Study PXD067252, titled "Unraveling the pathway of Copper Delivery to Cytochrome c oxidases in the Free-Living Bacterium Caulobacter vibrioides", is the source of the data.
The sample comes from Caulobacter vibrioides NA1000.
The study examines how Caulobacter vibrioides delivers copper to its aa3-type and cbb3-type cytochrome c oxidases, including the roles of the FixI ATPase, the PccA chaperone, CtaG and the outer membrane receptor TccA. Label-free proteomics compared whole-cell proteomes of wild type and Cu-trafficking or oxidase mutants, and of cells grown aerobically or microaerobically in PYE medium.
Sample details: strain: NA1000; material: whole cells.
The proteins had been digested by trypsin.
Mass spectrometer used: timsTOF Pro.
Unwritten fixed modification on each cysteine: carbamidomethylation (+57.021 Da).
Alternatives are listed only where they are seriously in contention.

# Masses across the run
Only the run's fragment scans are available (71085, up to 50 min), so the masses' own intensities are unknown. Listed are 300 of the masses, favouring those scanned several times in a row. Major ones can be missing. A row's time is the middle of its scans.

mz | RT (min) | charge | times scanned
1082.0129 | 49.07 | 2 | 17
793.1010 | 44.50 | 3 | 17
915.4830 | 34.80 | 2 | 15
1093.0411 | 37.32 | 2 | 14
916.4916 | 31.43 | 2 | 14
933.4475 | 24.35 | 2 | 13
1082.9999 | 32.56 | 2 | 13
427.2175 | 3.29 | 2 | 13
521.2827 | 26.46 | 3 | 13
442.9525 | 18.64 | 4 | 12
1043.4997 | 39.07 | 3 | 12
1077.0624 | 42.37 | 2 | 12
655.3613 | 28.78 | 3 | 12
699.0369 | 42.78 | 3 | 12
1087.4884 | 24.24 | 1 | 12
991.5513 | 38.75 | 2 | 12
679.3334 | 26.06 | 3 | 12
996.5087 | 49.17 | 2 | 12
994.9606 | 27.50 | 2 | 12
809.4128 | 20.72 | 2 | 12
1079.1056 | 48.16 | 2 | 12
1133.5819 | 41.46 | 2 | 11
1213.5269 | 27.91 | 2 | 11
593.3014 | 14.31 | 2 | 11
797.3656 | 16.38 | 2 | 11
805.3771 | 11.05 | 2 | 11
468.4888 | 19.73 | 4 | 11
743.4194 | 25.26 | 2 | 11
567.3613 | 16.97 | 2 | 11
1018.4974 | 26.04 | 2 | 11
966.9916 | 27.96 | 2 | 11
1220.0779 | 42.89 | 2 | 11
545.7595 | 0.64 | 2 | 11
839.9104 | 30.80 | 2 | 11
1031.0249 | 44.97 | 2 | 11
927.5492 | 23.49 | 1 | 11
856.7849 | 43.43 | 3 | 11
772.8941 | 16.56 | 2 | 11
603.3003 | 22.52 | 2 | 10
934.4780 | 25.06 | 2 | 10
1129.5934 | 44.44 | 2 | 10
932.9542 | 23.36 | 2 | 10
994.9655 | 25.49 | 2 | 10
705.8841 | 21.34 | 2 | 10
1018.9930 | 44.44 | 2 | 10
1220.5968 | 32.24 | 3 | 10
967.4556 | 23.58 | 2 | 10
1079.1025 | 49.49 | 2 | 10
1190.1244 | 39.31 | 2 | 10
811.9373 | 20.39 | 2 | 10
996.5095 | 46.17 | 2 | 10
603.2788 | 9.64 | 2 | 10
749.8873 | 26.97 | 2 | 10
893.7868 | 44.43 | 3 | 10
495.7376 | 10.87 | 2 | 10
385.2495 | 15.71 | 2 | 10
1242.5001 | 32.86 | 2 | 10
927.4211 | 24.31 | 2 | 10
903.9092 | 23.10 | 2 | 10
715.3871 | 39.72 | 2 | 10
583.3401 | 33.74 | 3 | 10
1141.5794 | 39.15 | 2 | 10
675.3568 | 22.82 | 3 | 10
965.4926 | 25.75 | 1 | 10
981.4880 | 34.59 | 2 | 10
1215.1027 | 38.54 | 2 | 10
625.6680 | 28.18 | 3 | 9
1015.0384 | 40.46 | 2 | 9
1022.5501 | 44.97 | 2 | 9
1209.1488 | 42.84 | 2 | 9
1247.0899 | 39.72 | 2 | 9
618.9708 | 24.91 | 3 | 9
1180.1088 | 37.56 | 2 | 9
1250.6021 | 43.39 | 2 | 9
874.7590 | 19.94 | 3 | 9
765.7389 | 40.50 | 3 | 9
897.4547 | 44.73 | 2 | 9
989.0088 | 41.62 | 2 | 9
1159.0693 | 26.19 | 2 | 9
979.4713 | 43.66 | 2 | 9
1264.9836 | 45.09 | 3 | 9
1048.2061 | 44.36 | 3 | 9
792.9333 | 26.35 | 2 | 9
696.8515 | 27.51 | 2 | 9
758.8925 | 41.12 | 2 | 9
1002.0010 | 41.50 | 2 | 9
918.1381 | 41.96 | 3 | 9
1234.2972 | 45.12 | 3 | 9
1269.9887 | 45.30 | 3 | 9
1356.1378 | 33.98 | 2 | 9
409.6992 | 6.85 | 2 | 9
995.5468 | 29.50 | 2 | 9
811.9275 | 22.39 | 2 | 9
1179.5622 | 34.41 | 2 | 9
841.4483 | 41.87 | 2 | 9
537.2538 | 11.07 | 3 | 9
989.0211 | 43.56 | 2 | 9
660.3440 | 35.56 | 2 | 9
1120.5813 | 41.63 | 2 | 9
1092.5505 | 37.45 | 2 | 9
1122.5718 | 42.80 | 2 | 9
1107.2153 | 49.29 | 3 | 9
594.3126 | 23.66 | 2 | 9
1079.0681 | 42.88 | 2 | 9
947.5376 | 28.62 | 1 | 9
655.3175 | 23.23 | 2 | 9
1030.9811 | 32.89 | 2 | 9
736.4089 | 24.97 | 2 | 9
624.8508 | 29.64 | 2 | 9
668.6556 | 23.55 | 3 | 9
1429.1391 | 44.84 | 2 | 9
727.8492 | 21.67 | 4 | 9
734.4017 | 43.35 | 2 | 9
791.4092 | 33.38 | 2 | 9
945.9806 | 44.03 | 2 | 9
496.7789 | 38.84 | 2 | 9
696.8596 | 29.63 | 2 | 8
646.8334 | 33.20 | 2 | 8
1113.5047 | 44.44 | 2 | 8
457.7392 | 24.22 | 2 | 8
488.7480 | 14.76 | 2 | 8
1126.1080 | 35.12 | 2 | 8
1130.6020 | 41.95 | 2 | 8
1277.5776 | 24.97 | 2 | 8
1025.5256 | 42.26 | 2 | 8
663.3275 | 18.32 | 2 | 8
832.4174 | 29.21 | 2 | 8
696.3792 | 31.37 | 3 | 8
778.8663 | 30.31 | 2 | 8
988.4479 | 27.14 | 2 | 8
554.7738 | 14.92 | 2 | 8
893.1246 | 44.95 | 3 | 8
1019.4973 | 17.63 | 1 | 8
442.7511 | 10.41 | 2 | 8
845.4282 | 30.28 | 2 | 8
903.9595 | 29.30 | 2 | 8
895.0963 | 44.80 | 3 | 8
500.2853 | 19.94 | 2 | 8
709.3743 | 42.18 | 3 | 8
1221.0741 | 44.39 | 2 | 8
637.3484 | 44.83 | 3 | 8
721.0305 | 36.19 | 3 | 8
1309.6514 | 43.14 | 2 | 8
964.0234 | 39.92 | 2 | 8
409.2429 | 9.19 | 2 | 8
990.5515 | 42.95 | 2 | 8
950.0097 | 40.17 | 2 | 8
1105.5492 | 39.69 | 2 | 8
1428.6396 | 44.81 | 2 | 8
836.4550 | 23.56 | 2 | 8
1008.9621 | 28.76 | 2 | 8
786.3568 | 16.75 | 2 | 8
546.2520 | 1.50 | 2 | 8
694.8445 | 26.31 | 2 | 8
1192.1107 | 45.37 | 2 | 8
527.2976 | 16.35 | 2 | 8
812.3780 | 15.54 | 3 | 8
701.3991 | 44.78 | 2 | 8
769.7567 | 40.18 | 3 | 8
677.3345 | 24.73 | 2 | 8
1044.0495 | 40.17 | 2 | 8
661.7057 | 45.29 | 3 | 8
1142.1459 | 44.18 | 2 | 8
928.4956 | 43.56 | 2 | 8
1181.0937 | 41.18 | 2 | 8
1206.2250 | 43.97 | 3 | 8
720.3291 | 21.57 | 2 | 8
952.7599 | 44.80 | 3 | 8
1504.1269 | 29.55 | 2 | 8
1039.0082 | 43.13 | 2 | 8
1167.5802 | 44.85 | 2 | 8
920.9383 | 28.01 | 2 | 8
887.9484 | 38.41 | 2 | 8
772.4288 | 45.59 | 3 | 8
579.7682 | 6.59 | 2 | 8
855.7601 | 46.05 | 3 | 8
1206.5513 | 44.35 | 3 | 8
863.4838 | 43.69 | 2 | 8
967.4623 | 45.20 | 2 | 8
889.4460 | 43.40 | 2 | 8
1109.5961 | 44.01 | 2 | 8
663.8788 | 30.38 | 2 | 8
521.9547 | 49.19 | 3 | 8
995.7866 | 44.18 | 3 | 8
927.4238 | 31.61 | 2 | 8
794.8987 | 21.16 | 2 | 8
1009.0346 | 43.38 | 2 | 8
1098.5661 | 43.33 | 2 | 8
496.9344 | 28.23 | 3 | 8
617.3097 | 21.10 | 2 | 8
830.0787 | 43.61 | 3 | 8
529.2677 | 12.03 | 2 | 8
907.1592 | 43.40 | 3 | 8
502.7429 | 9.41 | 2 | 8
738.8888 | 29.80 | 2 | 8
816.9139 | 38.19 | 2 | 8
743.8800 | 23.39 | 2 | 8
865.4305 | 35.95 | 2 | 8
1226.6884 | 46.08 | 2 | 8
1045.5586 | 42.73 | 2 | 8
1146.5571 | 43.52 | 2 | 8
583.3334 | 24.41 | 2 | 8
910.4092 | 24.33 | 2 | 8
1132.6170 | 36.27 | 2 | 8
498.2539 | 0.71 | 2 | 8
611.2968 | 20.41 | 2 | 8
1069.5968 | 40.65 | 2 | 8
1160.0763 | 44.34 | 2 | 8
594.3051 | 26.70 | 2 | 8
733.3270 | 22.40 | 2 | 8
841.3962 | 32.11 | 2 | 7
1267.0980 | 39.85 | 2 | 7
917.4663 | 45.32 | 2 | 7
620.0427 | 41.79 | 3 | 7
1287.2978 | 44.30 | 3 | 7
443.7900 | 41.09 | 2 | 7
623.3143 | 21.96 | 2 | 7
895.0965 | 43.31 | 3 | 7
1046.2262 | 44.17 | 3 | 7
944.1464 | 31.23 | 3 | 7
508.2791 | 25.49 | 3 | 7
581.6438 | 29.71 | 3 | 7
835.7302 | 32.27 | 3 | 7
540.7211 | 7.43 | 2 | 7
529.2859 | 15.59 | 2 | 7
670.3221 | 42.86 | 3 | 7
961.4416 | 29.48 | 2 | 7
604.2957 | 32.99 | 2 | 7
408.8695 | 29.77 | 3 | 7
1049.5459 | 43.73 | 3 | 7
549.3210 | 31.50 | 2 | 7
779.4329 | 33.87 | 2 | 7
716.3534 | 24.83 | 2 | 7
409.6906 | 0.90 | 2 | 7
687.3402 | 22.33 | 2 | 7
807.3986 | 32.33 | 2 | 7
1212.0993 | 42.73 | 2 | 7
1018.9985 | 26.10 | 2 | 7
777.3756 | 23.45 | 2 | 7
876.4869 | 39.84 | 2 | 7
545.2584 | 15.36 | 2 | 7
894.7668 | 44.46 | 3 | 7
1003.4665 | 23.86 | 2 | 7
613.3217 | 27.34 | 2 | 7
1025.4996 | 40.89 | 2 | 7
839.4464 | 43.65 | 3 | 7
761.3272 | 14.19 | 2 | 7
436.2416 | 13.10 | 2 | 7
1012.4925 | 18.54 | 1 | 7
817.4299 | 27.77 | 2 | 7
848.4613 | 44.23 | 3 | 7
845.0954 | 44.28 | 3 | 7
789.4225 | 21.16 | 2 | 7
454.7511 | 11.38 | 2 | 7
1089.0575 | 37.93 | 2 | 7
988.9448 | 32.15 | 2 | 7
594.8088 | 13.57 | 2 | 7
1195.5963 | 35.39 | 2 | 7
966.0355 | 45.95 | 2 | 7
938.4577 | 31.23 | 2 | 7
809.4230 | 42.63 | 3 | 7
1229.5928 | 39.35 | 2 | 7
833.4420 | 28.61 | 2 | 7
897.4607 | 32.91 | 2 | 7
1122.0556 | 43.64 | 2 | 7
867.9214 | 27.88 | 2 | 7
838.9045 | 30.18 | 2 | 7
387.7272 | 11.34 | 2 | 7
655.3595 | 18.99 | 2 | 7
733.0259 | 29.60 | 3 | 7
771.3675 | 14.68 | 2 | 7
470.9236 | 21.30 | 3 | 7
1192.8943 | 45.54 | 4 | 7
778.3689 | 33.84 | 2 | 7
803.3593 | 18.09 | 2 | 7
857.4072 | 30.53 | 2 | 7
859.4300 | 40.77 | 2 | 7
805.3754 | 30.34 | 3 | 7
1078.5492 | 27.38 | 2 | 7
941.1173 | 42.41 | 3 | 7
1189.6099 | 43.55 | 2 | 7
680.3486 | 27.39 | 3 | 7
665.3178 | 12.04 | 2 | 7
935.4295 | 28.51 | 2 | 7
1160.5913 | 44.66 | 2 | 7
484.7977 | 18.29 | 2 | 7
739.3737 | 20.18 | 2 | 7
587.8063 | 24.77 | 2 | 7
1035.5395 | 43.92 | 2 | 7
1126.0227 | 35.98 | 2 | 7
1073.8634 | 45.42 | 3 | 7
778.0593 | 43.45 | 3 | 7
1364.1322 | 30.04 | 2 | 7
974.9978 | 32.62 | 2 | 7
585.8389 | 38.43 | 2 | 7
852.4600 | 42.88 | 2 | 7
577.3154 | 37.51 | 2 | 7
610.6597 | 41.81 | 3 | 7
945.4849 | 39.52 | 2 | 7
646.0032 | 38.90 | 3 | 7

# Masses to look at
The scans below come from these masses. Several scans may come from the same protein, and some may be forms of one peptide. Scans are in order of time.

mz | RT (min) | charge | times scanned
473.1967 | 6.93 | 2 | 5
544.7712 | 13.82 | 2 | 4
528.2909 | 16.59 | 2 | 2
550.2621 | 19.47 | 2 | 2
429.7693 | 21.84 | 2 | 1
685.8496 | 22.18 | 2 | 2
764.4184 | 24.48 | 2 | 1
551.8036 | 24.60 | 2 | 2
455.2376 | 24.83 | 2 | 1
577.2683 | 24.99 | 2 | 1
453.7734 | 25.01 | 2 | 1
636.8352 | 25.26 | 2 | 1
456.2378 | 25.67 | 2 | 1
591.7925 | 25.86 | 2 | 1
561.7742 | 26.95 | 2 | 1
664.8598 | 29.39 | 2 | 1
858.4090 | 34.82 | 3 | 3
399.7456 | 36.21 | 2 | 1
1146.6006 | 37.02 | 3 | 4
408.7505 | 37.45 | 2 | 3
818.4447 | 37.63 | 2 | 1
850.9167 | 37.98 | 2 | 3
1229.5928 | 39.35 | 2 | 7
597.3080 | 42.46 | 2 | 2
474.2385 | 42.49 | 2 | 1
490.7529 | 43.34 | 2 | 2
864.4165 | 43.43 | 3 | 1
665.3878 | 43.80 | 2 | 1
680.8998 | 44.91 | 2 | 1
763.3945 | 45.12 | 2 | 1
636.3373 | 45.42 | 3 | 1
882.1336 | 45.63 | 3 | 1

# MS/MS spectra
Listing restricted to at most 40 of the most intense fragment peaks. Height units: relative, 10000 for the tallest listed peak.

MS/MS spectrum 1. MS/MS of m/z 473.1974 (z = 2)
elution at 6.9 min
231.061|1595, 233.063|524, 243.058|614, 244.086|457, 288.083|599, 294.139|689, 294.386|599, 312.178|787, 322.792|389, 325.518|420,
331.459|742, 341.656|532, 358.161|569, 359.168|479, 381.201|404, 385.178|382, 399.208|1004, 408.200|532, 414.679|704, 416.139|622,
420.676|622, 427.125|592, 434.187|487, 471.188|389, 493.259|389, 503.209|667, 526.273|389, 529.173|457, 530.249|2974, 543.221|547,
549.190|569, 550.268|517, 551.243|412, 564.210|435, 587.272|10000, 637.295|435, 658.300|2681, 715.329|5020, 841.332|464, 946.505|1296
Peptide candidates:
- DDGAGMSHR (prob. 0.99)
Source protein: HATPase superfamily protein (CCNA_01083, A0A0H3C7A1)
Marked peaks:
  587.272 y5
  715.329 y7
  530.249 y4
  658.300 y6
  231.061 b2
  399.208 y3
  312.178 y2
  294.139 y5^2
  416.139 b5
  288.083 b3
  529.173 b6-H2O
  381.201 y3-H2O

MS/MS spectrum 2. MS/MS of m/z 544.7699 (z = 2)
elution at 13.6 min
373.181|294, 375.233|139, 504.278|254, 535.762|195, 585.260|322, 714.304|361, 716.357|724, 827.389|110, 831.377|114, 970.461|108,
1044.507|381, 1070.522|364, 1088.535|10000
Peptide candidates:
- TRDPDEISR (prob. 0.99)
Source protein: HATPase superfamily protein (CCNA_01083, A0A0H3C7A1)
Marked peaks:
  1088.535 prec
  716.357 y6
  714.304 b6
  585.260 b5
  373.181 b3
  504.278 y4
  535.762 prec-H2O^2
  375.233 y3
  831.377 y7
  827.389 b7
  970.461 y8-NH3

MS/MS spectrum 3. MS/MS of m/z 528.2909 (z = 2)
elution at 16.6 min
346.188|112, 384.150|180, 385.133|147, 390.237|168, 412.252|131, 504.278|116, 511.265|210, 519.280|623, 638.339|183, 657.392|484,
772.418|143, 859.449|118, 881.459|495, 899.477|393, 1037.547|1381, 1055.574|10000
Peptide candidates:
- RSFQFSKR (prob. 0.90)
Source protein: Small ribosomal subunit protein uS9 (rpsI, B8H554)
Marked peaks:
  1055.574 prec
  519.280 prec-H2O^2
  881.459 b7
  899.477 y7

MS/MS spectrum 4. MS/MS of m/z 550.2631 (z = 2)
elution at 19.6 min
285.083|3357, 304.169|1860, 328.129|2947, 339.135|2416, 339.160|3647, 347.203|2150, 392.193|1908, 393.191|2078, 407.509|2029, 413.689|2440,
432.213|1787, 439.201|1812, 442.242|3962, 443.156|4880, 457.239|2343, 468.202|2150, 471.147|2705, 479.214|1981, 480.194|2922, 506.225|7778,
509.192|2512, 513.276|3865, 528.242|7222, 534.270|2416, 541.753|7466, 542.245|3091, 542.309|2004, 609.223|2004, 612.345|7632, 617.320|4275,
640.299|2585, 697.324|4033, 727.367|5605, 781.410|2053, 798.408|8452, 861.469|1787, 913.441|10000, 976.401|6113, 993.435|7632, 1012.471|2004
Peptide candidates:
- WDADVAGHTK (prob. 0.99)
Source protein: Beta-lactamase family protein (CCNA_00912, A0A0H3C844)
Marked peaks:
  913.441 y9
  798.408 y8
  612.345 y6
  541.753 prec-NH3^2
  727.367 y7
  442.242 y4
  513.276 y5
  468.202 b9-H2O^2

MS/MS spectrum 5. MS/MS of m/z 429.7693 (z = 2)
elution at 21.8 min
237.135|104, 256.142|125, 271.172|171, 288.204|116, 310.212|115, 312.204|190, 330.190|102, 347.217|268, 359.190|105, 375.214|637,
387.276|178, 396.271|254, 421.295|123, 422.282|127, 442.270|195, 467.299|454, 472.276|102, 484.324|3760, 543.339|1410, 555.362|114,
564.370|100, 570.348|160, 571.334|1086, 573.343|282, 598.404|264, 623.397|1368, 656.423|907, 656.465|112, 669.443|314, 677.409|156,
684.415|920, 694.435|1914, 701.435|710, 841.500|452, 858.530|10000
Peptide candidates:
- FARPVLR (prob. 0.95)
Source protein: Small ribosomal subunit protein uS9 (rpsI, B8H554)
Marked peaks:
  858.530 prec
  484.324 y4
  694.435 y6-NH3
  543.339 a5
  623.397 y5-NH3
  571.334 b5
  684.415 b6
  656.423 a6
  375.214 b3
  467.299 y4-NH3
  347.217 a3
  312.204 y5-NH3^2
  387.276 y3
  271.172 y2-NH3
  288.204 y2
  310.212 int(PVL)
  472.276 b4

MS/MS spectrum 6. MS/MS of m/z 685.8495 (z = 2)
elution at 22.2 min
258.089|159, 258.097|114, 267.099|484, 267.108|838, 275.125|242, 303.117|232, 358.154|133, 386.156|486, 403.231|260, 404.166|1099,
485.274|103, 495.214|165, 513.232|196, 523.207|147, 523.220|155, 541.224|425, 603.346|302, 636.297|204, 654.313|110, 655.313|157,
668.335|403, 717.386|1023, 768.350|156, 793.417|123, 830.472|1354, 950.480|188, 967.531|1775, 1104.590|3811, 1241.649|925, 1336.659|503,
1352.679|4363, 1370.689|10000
Peptide candidates:
- EHHHLNSLIDR (prob. 0.99)
Source protein: Metal-dependent hydrolase (CCNA_01406, A0A0H3C6G1)
Marked peaks:
  1370.689 prec
  1104.590 y9
  967.531 y8
  830.472 y7
  404.166 b3
  717.386 y6
  1241.649 y10
  267.108 b2
  386.156 b3-H2O
  541.224 b4
  603.346 y5
  403.231 y3
  275.125 int(HH)
  636.297 b5-H2O
  513.232 a4
  768.350 b6
  523.220 b4-H2O
  654.313 b5

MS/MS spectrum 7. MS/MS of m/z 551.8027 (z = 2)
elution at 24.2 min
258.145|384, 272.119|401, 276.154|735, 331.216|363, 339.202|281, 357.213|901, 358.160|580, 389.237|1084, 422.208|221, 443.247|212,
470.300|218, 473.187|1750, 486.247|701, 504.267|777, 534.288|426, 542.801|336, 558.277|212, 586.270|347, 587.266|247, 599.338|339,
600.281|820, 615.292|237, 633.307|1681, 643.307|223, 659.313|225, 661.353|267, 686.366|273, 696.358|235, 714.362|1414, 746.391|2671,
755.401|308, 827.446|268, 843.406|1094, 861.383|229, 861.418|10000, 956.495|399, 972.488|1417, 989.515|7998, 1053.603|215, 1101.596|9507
Peptide candidates:
- IKDLEDIEK (prob. 0.99)
Source protein: Transcription-repair-coupling factor (mfd, A0A0H3C9F5)
Marked peaks:
  861.418 y7
  989.515 y8
  746.391 y6
  473.187 int(DLED)
  633.307 y5
  972.488 y8-NH3
  714.362 b6
  843.406 y7-H2O
  389.237 y3
  357.213 b3
  504.267 y4
  276.154 y2
  486.247 y4-H2O
  358.160 int(DLE)
  956.495 b8
  258.145 y2-H2O
  599.338 b5
  542.801 prec-H2O^2
  339.202 b3-H2O
  686.366 a6
  827.446 b7
  615.292 y5-H2O
  696.358 b6-H2O
  422.208 y7-H2O^2
  470.300 b4

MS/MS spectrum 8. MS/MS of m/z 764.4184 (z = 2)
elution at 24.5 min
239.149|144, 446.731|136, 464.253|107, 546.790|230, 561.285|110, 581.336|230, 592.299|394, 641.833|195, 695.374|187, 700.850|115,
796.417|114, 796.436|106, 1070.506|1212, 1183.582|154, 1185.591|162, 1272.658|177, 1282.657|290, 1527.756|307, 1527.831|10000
Peptide candidates:
- VRPVENTNCLVVK (prob. 0.99)
Source protein: Lipoprotein (CCNA_03313, A0A0H3CC11)
Marked peaks:
  1527.831 prec
  1070.506 b9
  592.299 b10^2
  1282.657 b11
  581.336 b5
  641.833 b11^2
  695.374 b6
  1272.658 y11
  1183.582 b10
  239.149 b2-NH3
  446.731 b8-H2O^2
  796.436 b7

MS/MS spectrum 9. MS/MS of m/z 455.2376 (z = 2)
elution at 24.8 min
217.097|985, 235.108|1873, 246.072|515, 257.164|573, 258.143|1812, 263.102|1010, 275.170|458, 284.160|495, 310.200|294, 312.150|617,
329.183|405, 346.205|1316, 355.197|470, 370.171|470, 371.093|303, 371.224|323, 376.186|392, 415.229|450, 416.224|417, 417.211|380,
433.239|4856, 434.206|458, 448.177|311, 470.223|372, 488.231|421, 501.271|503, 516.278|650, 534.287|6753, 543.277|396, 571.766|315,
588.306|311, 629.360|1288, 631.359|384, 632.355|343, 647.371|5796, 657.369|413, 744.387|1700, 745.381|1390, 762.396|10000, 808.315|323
Peptide candidates:
- FDLTSAQK (prob. 0.99)
Source protein: Metal-dependent hydrolase (CCNA_01406, A0A0H3C6G1)
Marked peaks:
  762.396 y7
  534.287 y5
  647.371 y6
  433.239 y4
  235.108 a2
  258.143 y2-NH3
  744.387 y7-H2O
  346.205 y3
  629.360 y6-H2O
  263.102 b2
  516.278 y5-H2O
  275.170 y2
  415.229 y4-H2O
  329.183 y3-NH3
  376.186 b3

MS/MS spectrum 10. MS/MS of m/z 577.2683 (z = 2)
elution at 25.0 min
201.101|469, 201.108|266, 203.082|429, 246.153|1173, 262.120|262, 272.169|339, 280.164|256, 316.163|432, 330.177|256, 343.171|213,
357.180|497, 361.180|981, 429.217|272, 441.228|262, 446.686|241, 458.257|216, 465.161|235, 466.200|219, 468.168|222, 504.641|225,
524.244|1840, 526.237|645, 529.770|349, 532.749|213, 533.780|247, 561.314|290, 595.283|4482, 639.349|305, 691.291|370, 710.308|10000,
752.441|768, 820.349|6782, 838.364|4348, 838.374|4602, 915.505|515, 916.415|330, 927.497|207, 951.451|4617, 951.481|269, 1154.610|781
Peptide candidates:
- AMIQDAYDAR (prob. 0.99)
Source protein: Transcription-repair-coupling factor (mfd, A0A0H3C9F5)
Marked peaks:
  710.308 y6
  820.349 y7-H2O
  951.451 y8
  595.283 y5
  838.364 y7
  524.244 y4
  246.153 y2
  361.180 y3
  316.163 b3
  203.082 b2
  465.161 int(DAYD)
  343.171 y3-H2O
  532.749 y9-H2O^2

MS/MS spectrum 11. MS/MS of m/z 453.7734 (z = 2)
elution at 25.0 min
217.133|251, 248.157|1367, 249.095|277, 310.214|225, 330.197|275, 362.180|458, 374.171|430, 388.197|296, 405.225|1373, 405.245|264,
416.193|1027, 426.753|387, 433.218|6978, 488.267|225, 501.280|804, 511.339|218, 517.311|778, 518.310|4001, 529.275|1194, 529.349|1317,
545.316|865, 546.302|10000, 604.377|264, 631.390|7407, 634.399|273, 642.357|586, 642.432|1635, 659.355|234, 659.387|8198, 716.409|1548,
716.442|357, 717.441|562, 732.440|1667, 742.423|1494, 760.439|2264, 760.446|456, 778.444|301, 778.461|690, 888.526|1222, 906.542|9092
Peptide candidates:
- RFEIITK (prob. 0.90)
Source protein: HATPase superfamily protein (CCNA_01083, A0A0H3C7A1)
Marked peaks:
  546.302 b4
  906.542 prec
  659.387 b5
  631.390 a5
  433.218 b3
  518.310 a4
  760.439 b6
  732.440 a6
  742.423 b6-H2O
  405.225 a3
  248.157 y2
  529.275 b4-NH3
  416.193 b3-NH3
  642.357 b5-NH3
  330.197 b5^2

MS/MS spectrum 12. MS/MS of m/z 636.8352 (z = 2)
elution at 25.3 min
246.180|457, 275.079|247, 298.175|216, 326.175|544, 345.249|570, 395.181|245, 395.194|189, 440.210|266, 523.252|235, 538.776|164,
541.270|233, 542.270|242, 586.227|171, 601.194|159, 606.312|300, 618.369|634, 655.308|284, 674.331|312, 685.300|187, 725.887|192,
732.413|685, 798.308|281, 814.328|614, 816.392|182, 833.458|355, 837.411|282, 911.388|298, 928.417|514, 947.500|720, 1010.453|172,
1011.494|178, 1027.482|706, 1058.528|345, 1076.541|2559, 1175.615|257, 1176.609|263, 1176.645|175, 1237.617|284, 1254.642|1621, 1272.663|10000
Against scan 8, the neutral mass is about 255.17 Da lighter. Moved by the same mass: scan 8's b5 to 326.175 (b3 here), b6 to 440.210 (b4 here), b7 to 541.270 (b5 here), b10 to 928.417 (b8 here), b11 to 1027.482 (b9 here).
Peptide candidates:
- PVENTNCLVVK (prob. 0.99)
Source protein: Lipoprotein (CCNA_03313, A0A0H3CC11)
Marked peaks:
  1272.663 prec
  1076.541 y9
  947.500 y8
  1027.482 b9
  732.413 y6
  618.369 y5
  345.249 y3
  326.175 b3
  928.417 b8
  246.180 y2
  833.458 y7
  1058.528 y9-H2O
  911.388 b8-NH3
  655.308 b6
  798.308 b7-NH3
  440.210 b4
  1176.609 y10 M+1
  1175.615 y10
  523.252 b5-H2O
  541.270 b5
  298.175 a3
  1010.453 b9-NH3
  538.776 y9^2

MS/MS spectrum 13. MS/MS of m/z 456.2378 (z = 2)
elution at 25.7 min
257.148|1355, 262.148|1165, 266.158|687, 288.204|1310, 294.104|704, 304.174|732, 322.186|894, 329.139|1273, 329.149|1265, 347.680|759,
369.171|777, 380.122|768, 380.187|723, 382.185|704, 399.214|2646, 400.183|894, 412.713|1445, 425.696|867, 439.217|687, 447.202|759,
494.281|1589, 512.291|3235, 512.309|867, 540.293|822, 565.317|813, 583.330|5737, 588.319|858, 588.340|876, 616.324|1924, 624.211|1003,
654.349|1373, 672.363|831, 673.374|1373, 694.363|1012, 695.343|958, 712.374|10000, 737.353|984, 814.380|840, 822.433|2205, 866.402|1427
Peptide candidates:
- AQEAIHSR (prob. 0.99)
Source protein: Metal-dependent hydrolase (CCNA_01406, A0A0H3C6G1)
Marked peaks:
  712.374 y6
  583.330 y5
  512.291 y4
  399.214 y3
  822.433 y7-H2O
  494.281 y4-H2O
  329.149 b3
  262.148 y2
  694.363 y6-H2O
  737.353 b7
  695.343 y6-NH3
  322.186 int(AIH)
  400.183 b4
  565.317 y5-H2O
  347.680 y6-H2O^2
  382.185 y3-NH3

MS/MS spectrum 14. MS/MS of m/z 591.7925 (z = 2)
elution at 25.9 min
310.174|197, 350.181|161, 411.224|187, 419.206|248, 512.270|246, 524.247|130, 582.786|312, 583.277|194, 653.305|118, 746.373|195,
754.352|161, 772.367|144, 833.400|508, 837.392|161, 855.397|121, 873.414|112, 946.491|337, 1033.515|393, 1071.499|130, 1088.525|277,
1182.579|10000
Peptide candidates: not identified

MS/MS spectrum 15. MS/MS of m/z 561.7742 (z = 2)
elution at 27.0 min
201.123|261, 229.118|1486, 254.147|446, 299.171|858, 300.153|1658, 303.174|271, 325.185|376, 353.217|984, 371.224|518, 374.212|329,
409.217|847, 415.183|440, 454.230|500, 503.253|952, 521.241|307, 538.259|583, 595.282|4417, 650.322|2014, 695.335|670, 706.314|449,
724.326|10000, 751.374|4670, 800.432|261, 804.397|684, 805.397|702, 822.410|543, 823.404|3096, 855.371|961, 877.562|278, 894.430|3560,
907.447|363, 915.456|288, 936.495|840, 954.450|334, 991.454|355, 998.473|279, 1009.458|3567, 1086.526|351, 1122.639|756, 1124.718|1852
Peptide candidates:
- IDAVEGEFSR (prob. 0.99)
Source protein: HATPase superfamily protein (CCNA_01083, A0A0H3C7A1)
Marked peaks:
  724.326 y6
  595.282 y5
  1009.458 y9
  894.430 y8
  823.404 y7
  300.153 b3
  229.118 b2
  409.217 y3
  538.259 y4
  706.314 y6-H2O
  415.183 int(DAVE)
  991.454 y9-H2O
  521.241 y4-NH3
  201.123 a2

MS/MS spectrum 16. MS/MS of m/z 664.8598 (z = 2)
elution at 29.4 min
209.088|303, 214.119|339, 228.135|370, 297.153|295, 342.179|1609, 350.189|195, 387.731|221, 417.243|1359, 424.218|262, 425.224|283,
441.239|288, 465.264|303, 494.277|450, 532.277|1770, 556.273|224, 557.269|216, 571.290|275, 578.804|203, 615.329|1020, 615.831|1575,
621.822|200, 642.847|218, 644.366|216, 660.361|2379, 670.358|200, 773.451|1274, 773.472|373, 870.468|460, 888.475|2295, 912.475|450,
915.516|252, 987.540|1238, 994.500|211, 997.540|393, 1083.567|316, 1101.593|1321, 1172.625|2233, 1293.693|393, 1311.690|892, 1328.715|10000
Peptide candidates:
- VGANVDIKDLER (prob. 0.99)
Source protein: Transcription-repair-coupling factor (mfd, A0A0H3C9F5)
Marked peaks:
  1328.715 prec
  660.361 y5
  888.475 y7
  1172.625 y10
  532.277 y4
  342.179 b4
  417.243 y3
  1101.593 y9
  773.451 y6
  987.540 y8
  615.329 y11^2
  870.468 y7-H2O
  494.277 y8^2
  912.475 b9
  228.135 b3
  214.119 int(NV)
  1083.567 y9-H2O
  441.239 b5
  424.218 b5-NH3
  556.273 b6

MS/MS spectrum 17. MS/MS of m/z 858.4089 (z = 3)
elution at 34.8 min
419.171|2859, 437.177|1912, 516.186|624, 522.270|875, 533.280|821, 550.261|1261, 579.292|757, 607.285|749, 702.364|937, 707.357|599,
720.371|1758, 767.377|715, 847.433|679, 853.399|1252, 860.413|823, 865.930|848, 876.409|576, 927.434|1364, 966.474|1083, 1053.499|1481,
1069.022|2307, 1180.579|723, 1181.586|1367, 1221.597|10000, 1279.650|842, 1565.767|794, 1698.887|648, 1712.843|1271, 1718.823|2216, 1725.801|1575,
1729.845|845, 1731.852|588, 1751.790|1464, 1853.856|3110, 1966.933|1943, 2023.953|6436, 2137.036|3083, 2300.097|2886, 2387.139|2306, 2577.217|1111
Peptide candidates:
- WSYLGIQCGTSVPASSATTTKDDK (prob. 0.99)
Source protein: Lipoprotein (CCNA_03313, A0A0H3CC11)
Marked peaks:
  1221.597 y12
  2023.953 y20
  1853.856 y18
  2137.036 y21
  2300.097 y22
  419.171 b3-H2O
  1069.022 y21^2
  2387.139 y23
  1966.933 y19
  437.177 b3
  720.371 b6
  1725.801 y17
  1053.499 y10
  927.434 y18^2
  550.261 b4
  966.474 y9
  702.364 b6-H2O
  522.270 a4
  1565.767 y16
  579.292 a5
  607.285 b5
  767.377 y22^3
  707.357 y6

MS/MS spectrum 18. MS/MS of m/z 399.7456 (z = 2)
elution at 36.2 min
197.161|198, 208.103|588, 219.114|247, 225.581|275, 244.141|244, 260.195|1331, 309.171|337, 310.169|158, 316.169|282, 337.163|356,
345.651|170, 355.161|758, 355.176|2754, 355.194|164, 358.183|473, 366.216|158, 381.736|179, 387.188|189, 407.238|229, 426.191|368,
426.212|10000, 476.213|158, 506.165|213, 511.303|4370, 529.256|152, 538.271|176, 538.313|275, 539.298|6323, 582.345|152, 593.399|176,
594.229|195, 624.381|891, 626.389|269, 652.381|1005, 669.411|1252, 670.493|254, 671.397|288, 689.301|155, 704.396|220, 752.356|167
Peptide candidates:
- RSE[Dehydrated]AILK (prob. 0.65)
- RS[Dehydrated]EAILK (prob. 0.20)
The fragments leave the site open.
Source protein: Beta-lactamase family protein (CCNA_00912, A0A0H3C844)
Marked peaks, taking the likeliest candidate:
  426.212 b4
  539.298 b5
  511.303 a5
  355.176 b3
  260.195 y2
  652.381 b6
  624.381 y6-H2O
  337.163 b3-H2O
  244.141 b2

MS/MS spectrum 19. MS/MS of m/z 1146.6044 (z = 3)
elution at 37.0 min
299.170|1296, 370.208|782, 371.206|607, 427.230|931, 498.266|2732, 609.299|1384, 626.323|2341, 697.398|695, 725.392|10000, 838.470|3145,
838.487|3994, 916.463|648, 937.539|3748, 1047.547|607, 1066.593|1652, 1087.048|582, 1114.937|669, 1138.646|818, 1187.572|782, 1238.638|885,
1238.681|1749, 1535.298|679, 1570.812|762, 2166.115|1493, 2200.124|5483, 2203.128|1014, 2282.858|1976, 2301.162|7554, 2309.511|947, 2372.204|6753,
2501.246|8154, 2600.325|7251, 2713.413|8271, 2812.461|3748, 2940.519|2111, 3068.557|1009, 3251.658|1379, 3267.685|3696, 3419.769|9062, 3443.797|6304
Peptide candidates:
- VAQAQQVIVEATPVTASGCVRPVENTNCLVVK (prob. 0.90)
Source protein: Lipoprotein (CCNA_03313, A0A0H3CC11)
Marked peaks:
  725.392 b7
  2713.413 y25
  2501.246 y23
  2301.162 y21
  2600.325 y24
  2372.204 y22
  2200.124 y20
  937.539 b9
  2812.461 y26
  3267.685 y30
  838.470 b8
  498.266 b5
  626.323 b6
  2940.519 y27
  1238.681 b12
  1066.593 b10
  2166.115 b21
  609.299 b6-NH3
  299.170 b3
  3068.557 y28
  427.230 int(AQQV)
  370.208 b4
  697.398 a7
  916.463 y16^2

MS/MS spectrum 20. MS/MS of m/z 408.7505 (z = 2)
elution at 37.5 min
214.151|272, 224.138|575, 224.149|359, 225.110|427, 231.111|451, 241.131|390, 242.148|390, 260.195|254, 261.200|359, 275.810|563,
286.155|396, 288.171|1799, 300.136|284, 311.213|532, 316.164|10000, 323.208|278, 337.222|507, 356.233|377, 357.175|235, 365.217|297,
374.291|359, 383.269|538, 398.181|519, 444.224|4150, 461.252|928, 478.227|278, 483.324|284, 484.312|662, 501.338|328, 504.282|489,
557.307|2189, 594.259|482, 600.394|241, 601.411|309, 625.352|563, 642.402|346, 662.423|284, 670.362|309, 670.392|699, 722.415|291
Peptide candidates: none found

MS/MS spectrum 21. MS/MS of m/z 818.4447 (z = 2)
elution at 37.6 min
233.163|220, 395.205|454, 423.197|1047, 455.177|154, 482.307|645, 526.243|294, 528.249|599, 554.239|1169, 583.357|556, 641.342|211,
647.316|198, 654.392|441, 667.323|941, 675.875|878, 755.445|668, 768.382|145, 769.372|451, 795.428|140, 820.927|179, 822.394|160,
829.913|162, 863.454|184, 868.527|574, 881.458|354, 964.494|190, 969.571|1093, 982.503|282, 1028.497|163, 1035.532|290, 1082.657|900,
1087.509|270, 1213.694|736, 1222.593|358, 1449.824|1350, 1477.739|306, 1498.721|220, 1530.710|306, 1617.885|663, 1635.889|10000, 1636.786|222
Peptide candidates:
- ADVHMLTLTATPIPR (prob. 0.99)
Source protein: Transcription-repair-coupling factor (mfd, A0A0H3C9F5)
Marked peaks:
  1635.889 prec
  1449.824 y13
  554.239 b5
  969.571 y9
  423.197 b4
  667.323 b6
  1082.657 y10
  675.875 y12^2
  1213.694 y11
  755.445 y7
  482.307 y4
  868.527 y8
  583.357 y5
  395.205 a4
  654.392 y6
  881.458 b8
  526.243 a5
  1035.532 b10-H2O
  982.503 b9
  964.494 b9-H2O
  863.454 b8-H2O

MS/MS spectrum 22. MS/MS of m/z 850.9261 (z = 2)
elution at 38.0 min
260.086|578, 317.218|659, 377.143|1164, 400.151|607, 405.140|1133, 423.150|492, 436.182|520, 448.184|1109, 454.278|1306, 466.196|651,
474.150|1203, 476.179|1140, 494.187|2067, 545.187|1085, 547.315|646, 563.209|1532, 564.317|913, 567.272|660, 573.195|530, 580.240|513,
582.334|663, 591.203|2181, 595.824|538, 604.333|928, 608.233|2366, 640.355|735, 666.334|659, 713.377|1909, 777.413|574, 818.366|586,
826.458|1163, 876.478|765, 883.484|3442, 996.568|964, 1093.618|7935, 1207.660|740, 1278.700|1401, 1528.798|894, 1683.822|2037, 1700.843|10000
Peptide candidates:
- GDSYANPLGLMQHVAK (prob. 0.99)
Source protein: Transcription-repair-coupling factor (mfd, A0A0H3C9F5)
Marked peaks:
  1700.843 prec
  1093.618 y10
  883.484 y8
  608.233 b6
  591.203 b6-NH3
  494.187 b5
  713.377 y6
  1278.700 y12
  454.278 y4
  826.458 y7
  476.179 b5-H2O
  405.140 b4-H2O
  996.568 y9
  604.333 y11^2
  1528.798 y14
  1207.660 y11
  582.334 y5
  317.218 y3
  466.196 a5
  547.315 y10^2
  818.366 b8
  260.086 b3
  595.824 y11-NH3^2
  436.182 int(SYAN)
  580.240 a6
  423.150 b4

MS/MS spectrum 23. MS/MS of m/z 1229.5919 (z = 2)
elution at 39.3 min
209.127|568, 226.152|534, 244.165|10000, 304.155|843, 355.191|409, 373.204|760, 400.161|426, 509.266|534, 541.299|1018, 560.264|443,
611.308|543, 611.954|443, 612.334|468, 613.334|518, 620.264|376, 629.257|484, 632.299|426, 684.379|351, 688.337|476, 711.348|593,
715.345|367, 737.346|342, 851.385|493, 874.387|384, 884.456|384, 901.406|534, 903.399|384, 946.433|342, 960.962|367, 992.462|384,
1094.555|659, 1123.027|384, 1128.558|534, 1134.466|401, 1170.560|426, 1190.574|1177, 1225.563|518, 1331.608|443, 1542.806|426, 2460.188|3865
Peptide candidates:
- TDAQGFDALASLSSNPEAAAPAEPK (prob. 0.90)
Source protein: Small ribosomal subunit protein uS9 (rpsI, B8H554)
Marked peaks:
  244.165 y2
  1190.574 b12
  541.299 y5
  373.204 y3
  1094.555 y11
  226.152 y2-H2O
  901.406 b9-H2O
  612.334 y6
  1170.560 y24-NH3^2
  355.191 y3-H2O
  620.264 b6

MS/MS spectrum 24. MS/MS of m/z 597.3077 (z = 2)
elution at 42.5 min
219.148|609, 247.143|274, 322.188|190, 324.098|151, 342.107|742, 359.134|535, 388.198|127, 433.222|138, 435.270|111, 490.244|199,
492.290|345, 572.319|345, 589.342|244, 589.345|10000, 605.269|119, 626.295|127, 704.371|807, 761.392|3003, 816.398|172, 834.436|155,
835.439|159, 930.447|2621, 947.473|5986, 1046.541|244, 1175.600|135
Peptide candidates:
- FVWGDPGIFR (prob. 0.99)
Source protein: Metal-dependent hydrolase (CCNA_01406, A0A0H3C6G1)
Marked peaks:
  589.345 y5
  947.473 y8
  761.392 y7
  930.447 y8-NH3
  704.371 y6
  219.148 a2
  359.134 int(WGD)
  572.319 y5-NH3
  492.290 y4
  247.143 b2
  1046.541 y9
  490.244 b4
  322.188 y2
  433.222 b3
  605.269 b5
  435.270 y3

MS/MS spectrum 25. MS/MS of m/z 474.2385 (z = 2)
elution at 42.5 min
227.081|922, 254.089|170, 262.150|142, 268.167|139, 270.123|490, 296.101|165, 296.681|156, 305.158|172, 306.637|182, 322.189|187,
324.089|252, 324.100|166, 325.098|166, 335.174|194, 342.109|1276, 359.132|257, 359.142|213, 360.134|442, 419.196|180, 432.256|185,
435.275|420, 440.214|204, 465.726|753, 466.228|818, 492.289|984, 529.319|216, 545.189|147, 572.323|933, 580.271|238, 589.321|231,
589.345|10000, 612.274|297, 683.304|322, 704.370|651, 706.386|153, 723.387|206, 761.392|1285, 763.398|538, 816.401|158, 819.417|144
Compared with scan 24, the neutral mass is about 246.14 Da lighter. The peaks in common include that scan's y2, y3, y4, y5, y6 and y7. Moved by the same mass: scan 24's b5 to 359.132 (b3 here).
Peptide candidates:
- WGDPGIFR (prob. 0.99)
Source protein: Metal-dependent hydrolase (CCNA_01406, A0A0H3C6G1)
Marked peaks:
  589.345 y5
  761.392 y7
  492.289 y4
  572.323 y5-NH3
  466.228 prec-NH3^2 M+1
  465.726 prec-NH3^2
  704.370 y6
  435.275 y3
  359.132 b3
  322.189 y2
  305.158 y2-NH3

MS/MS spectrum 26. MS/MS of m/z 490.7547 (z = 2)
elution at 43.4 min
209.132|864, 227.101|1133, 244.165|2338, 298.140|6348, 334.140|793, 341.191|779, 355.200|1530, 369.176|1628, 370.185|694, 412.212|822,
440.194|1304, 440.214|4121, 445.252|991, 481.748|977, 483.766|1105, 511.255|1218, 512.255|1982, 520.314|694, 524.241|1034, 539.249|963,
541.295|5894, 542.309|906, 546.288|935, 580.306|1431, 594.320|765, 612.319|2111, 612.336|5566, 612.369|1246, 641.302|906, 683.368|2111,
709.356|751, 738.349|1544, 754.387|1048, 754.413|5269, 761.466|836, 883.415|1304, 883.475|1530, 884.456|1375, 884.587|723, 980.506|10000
Compared with scan 23, this peptide measures about 1477.67 Da lighter. The peaks in common include that scan's y2, y5 and y6.
Peptide candidates:
- PEAAAPAEPK (prob. 0.99)
Source protein: Small ribosomal subunit protein uS9 (rpsI, B8H554)
Marked peaks:
  980.506 prec
  298.140 b3
  541.295 y5
  612.336 y6
  754.413 y8
  440.214 b5
  244.165 y2
  683.368 y7
  369.176 b4
  355.200 y3-H2O
  227.101 b2
  481.748 prec-H2O^2
  594.320 y6-H2O

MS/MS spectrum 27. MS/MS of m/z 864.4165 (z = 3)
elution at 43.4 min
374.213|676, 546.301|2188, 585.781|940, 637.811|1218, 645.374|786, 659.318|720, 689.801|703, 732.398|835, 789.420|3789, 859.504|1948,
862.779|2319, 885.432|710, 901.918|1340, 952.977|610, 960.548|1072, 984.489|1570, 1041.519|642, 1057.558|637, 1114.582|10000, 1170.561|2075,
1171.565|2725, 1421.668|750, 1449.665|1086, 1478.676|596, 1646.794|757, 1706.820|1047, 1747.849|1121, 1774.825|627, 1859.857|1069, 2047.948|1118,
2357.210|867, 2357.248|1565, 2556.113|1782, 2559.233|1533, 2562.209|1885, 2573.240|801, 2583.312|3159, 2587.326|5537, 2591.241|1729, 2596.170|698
Peptide candidates:
- GLEHAVMFVGEFCPDLGSVTAAQR (prob. 0.90)
Source protein: HATPase superfamily protein (CCNA_01083, A0A0H3C7A1)
Marked peaks:
  1114.582 y11
  789.420 y8
  1171.565 b11 M+1
  546.301 y5
  1170.561 b11
  2591.241 prec
  984.489 b9
  901.918 b16^2
  637.811 y12^2
  1859.857 b17
  1706.820 y16
  585.781 b11^2
  732.398 y7
  645.374 y6
  1421.668 y13
  659.318 b12^2
  885.432 b8
  374.213 y3
  1041.519 b10

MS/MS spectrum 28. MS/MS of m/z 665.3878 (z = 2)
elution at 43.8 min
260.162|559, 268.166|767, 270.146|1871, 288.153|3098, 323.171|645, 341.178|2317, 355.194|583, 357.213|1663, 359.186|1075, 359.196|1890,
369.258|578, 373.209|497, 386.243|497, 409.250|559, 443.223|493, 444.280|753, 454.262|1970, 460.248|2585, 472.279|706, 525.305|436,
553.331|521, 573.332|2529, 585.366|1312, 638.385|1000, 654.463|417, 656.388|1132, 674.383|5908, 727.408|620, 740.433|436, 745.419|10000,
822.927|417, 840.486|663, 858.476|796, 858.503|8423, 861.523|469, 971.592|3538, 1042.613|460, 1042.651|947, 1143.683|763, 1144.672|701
Peptide candidates:
- SVTALLATIAVDR (prob. 0.99)
Source protein: Beta-lactamase family protein (CCNA_00912, A0A0H3C844)
Marked peaks:
  745.419 y7
  858.503 y8
  674.383 y6
  971.592 y9
  288.153 b3
  460.248 y4
  573.332 y5
  341.178 b4-H2O
  454.262 b5-H2O
  359.196 b4
  270.146 b3-H2O
  357.213 int(ATIA)
  585.366 b6
  656.388 b7
  638.385 b7-H2O
  1143.683 y11
  444.280 a5
  472.279 b5
  840.486 y8-H2O
  727.408 y7-H2O
  260.162 a3
  373.209 y7^2
  443.223 y4-NH3
  1042.613 y10

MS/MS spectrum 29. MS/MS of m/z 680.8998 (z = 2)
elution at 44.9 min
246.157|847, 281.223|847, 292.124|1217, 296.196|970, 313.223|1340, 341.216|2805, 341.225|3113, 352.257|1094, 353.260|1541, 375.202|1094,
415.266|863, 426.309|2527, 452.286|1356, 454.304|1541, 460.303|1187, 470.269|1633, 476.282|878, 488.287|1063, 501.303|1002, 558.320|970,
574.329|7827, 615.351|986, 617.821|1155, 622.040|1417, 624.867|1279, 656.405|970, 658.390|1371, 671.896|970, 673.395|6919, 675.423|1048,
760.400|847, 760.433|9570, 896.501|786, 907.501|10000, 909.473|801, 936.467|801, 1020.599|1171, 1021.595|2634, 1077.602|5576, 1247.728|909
Peptide candidates:
- IGIGLFSVSQLAR (prob. 0.99)
Source protein: HATPase superfamily protein (CCNA_01083, A0A0H3C7A1)
Marked peaks:
  907.501 y8
  760.433 y7
  574.329 y5
  673.395 y6
  1077.602 y10
  341.216 b4
  426.309 a5
  470.269 y4-NH3
  454.304 b5
  313.223 a4
  1020.599 y9
  615.351 y12-H2O^2
  671.896 prec-H2O^2
  1247.728 y12
  246.157 y2

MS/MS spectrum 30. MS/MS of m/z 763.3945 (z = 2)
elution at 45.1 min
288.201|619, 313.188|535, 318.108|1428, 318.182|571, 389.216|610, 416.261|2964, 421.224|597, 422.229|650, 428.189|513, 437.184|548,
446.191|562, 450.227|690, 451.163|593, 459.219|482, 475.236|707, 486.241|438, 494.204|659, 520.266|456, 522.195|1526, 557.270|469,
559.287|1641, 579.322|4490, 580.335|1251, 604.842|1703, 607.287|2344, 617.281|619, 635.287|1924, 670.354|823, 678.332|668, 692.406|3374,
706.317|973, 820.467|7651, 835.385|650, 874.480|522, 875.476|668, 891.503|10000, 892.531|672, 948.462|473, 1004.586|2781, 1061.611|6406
Peptide candidates:
- ADMFGLAQLYQIR (prob. 0.99)
Source protein: Transcription-repair-coupling factor (mfd, A0A0H3C9F5)
Marked peaks:
  891.503 y7
  820.467 y6
  1061.611 y9
  579.322 y4
  692.406 y5
  416.261 y3
  1004.586 y8
  607.287 a6
  635.287 b6
  604.842 y10^2
  522.195 b5
  318.108 b3
  706.317 b7
  670.354 y11^2
  494.204 a5
  288.201 y2
  617.281 b6-H2O
  389.216 int(FGLA)
  451.163 int(DMFG)
  318.182 int(FGL)
  313.188 int(LAQ)
  874.480 y7-NH3

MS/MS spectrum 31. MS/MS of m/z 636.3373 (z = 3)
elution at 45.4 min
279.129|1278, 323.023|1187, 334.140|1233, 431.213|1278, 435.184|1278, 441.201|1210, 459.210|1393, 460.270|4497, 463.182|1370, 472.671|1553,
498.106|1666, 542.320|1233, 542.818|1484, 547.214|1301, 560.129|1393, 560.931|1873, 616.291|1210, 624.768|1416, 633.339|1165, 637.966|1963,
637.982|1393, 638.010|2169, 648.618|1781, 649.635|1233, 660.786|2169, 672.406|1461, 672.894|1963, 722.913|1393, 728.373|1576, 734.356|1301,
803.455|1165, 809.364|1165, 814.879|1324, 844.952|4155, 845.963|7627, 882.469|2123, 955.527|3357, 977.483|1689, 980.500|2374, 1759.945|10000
Peptide candidates:
- FADETLFKPLGIDVWR (prob. 0.99)
Source protein: Beta-lactamase family protein (CCNA_00912, A0A0H3C844)
Marked peaks:
  1759.945 y15
  460.270 y3
  844.952 y14^2
  955.527 y8
  728.373 y6-NH3
  542.818 y9^2 M+1
  672.406 y11^2
  459.210 int(DETL)
  722.913 y12^2
  463.182 b4
  435.184 a4
  334.140 b3
  542.320 y9^2

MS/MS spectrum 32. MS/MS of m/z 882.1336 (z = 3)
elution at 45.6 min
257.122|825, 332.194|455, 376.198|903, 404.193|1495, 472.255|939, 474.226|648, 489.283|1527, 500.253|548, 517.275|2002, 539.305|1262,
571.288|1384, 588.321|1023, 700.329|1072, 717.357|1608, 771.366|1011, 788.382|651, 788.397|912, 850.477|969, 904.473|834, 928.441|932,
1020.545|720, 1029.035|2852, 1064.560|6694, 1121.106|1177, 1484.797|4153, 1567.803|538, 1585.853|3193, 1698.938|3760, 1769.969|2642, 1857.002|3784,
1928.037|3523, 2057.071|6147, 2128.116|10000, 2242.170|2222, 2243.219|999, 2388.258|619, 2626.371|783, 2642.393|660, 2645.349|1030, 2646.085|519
Peptide candidates:
- AANFLAEASALTPGDLVVHIDHGIGR (prob. 0.90)
Source protein: Transcription-repair-coupling factor (mfd, A0A0H3C9F5)
Marked peaks:
  2128.116 y21
  1064.560 y21^2
  2057.071 y20
  1484.797 y14
  1857.002 y18
  1698.938 y16
  1928.037 y19
  1585.853 y15
  1029.035 y20^2
  1769.969 y17
  517.275 b5
  717.357 b7
  489.283 a5
  404.193 b4
  571.288 b6-NH3
  539.305 y5
  1121.106 y22^2
  700.329 b7-NH3
  588.321 b6
  771.366 b8-NH3
  928.441 b10-H2O
  788.397 b8
  376.198 a4
  904.473 y8
  257.122 b3
  1020.545 y20-NH3^2
  2388.258 y23
  500.253 b5-NH3
  332.194 int(FLA)

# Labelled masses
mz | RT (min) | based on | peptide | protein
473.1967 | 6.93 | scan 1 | DDGAGMSHR | HATPase superfamily protein (A0A0H3C7A1)
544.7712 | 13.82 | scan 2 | TRDPDEISR | HATPase superfamily protein (A0A0H3C7A1)
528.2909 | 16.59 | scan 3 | RSFQFSKR | rpsI
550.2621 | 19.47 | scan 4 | WDADVAGHTK | Beta-lactamase family protein (A0A0H3C844)
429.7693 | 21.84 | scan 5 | FARPVLR | rpsI
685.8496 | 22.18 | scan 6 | EHHHLNSLIDR | Metal-dependent hydrolase (A0A0H3C6G1)
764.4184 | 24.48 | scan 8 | VRPVENTNCLVVK | Lipoprotein (A0A0H3CC11)
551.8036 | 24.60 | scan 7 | IKDLEDIEK | mfd
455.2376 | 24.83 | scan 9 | FDLTSAQK | Metal-dependent hydrolase (A0A0H3C6G1)
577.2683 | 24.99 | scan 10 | AMIQDAYDAR | mfd
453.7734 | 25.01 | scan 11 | RFEIITK | HATPase superfamily protein (A0A0H3C7A1)
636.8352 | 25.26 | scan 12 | PVENTNCLVVK | Lipoprotein (A0A0H3CC11)
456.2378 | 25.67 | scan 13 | AQEAIHSR | Metal-dependent hydrolase (A0A0H3C6G1)
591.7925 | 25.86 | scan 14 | unknown | -
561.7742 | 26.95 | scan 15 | IDAVEGEFSR | HATPase superfamily protein (A0A0H3C7A1)
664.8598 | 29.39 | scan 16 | VGANVDIKDLER | mfd
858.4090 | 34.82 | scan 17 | WSYLGIQCGTSVPASSATTTKDDK | Lipoprotein (A0A0H3CC11)
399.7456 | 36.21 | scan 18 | RSE[Dehydrated]AILK (site uncertain) | Beta-lactamase family protein (A0A0H3C844)
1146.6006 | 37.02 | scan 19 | VAQAQQVIVEATPVTASGCVRPVENTNCLVVK | Lipoprotein (A0A0H3CC11)
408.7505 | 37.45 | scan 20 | unknown | -
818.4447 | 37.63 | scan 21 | ADVHMLTLTATPIPR | mfd
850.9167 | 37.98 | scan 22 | GDSYANPLGLMQHVAK | mfd
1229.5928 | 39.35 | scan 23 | TDAQGFDALASLSSNPEAAAPAEPK | rpsI
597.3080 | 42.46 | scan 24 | FVWGDPGIFR | Metal-dependent hydrolase (A0A0H3C6G1)
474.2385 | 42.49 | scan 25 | WGDPGIFR | Metal-dependent hydrolase (A0A0H3C6G1)
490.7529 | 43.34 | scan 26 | PEAAAPAEPK | rpsI
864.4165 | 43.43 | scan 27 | GLEHAVMFVGEFCPDLGSVTAAQR | HATPase superfamily protein (A0A0H3C7A1)
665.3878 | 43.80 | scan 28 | SVTALLATIAVDR | Beta-lactamase family protein (A0A0H3C844)
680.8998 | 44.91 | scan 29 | IGIGLFSVSQLAR | HATPase superfamily protein (A0A0H3C7A1)
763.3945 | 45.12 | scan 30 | ADMFGLAQLYQIR | mfd
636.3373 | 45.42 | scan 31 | FADETLFKPLGIDVWR | Beta-lactamase family protein (A0A0H3C844)
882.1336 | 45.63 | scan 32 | AANFLAEASALTPGDLVVHIDHGIGR | mfd

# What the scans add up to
- Scans 1, 2, 11, 15, 27 and 29: 6 peptides of HATPase superfamily protein (CCNA_01083, A0A0H3C7A1). These scans cover residues 89-97, 140-159, 298-307, 420-443 and 590-598 of its 663 residues.
- Scans 3, 5, 23 and 26: 4 peptides of Small ribosomal subunit protein uS9 (rpsI, B8H554). These scans cover residues 2-26, 66-72 and 150-157 of its 157 residues.
- Scans 4, 18, 28 and 31: 4 peptides of Beta-lactamase family protein (CCNA_00912, A0A0H3C844). These scans cover residues 91-103, 204-229 and 341-347 of its 355 residues.
- Scans 6, 9, 13, 24 and 25: 5 peptides of Metal-dependent hydrolase (CCNA_01406, A0A0H3C6G1). These scans cover residues 23-30, 82-100 and 237-246 of its 285 residues.
- Scans 7, 10, 16, 21, 22, 30 and 32: 7 peptides of Transcription-repair-coupling factor (mfd, A0A0H3C9F5). These scans cover residues 135-146, 298-307, 473-498, 753-767, 825-833, 894-906 and 1098-1113 of its 1155 residues.
- Scans 8, 12, 17 and 19: 4 peptides of Lipoprotein (CCNA_03313, A0A0H3CC11). These scans cover residues 31-62 and 108-131 of its 138 residues.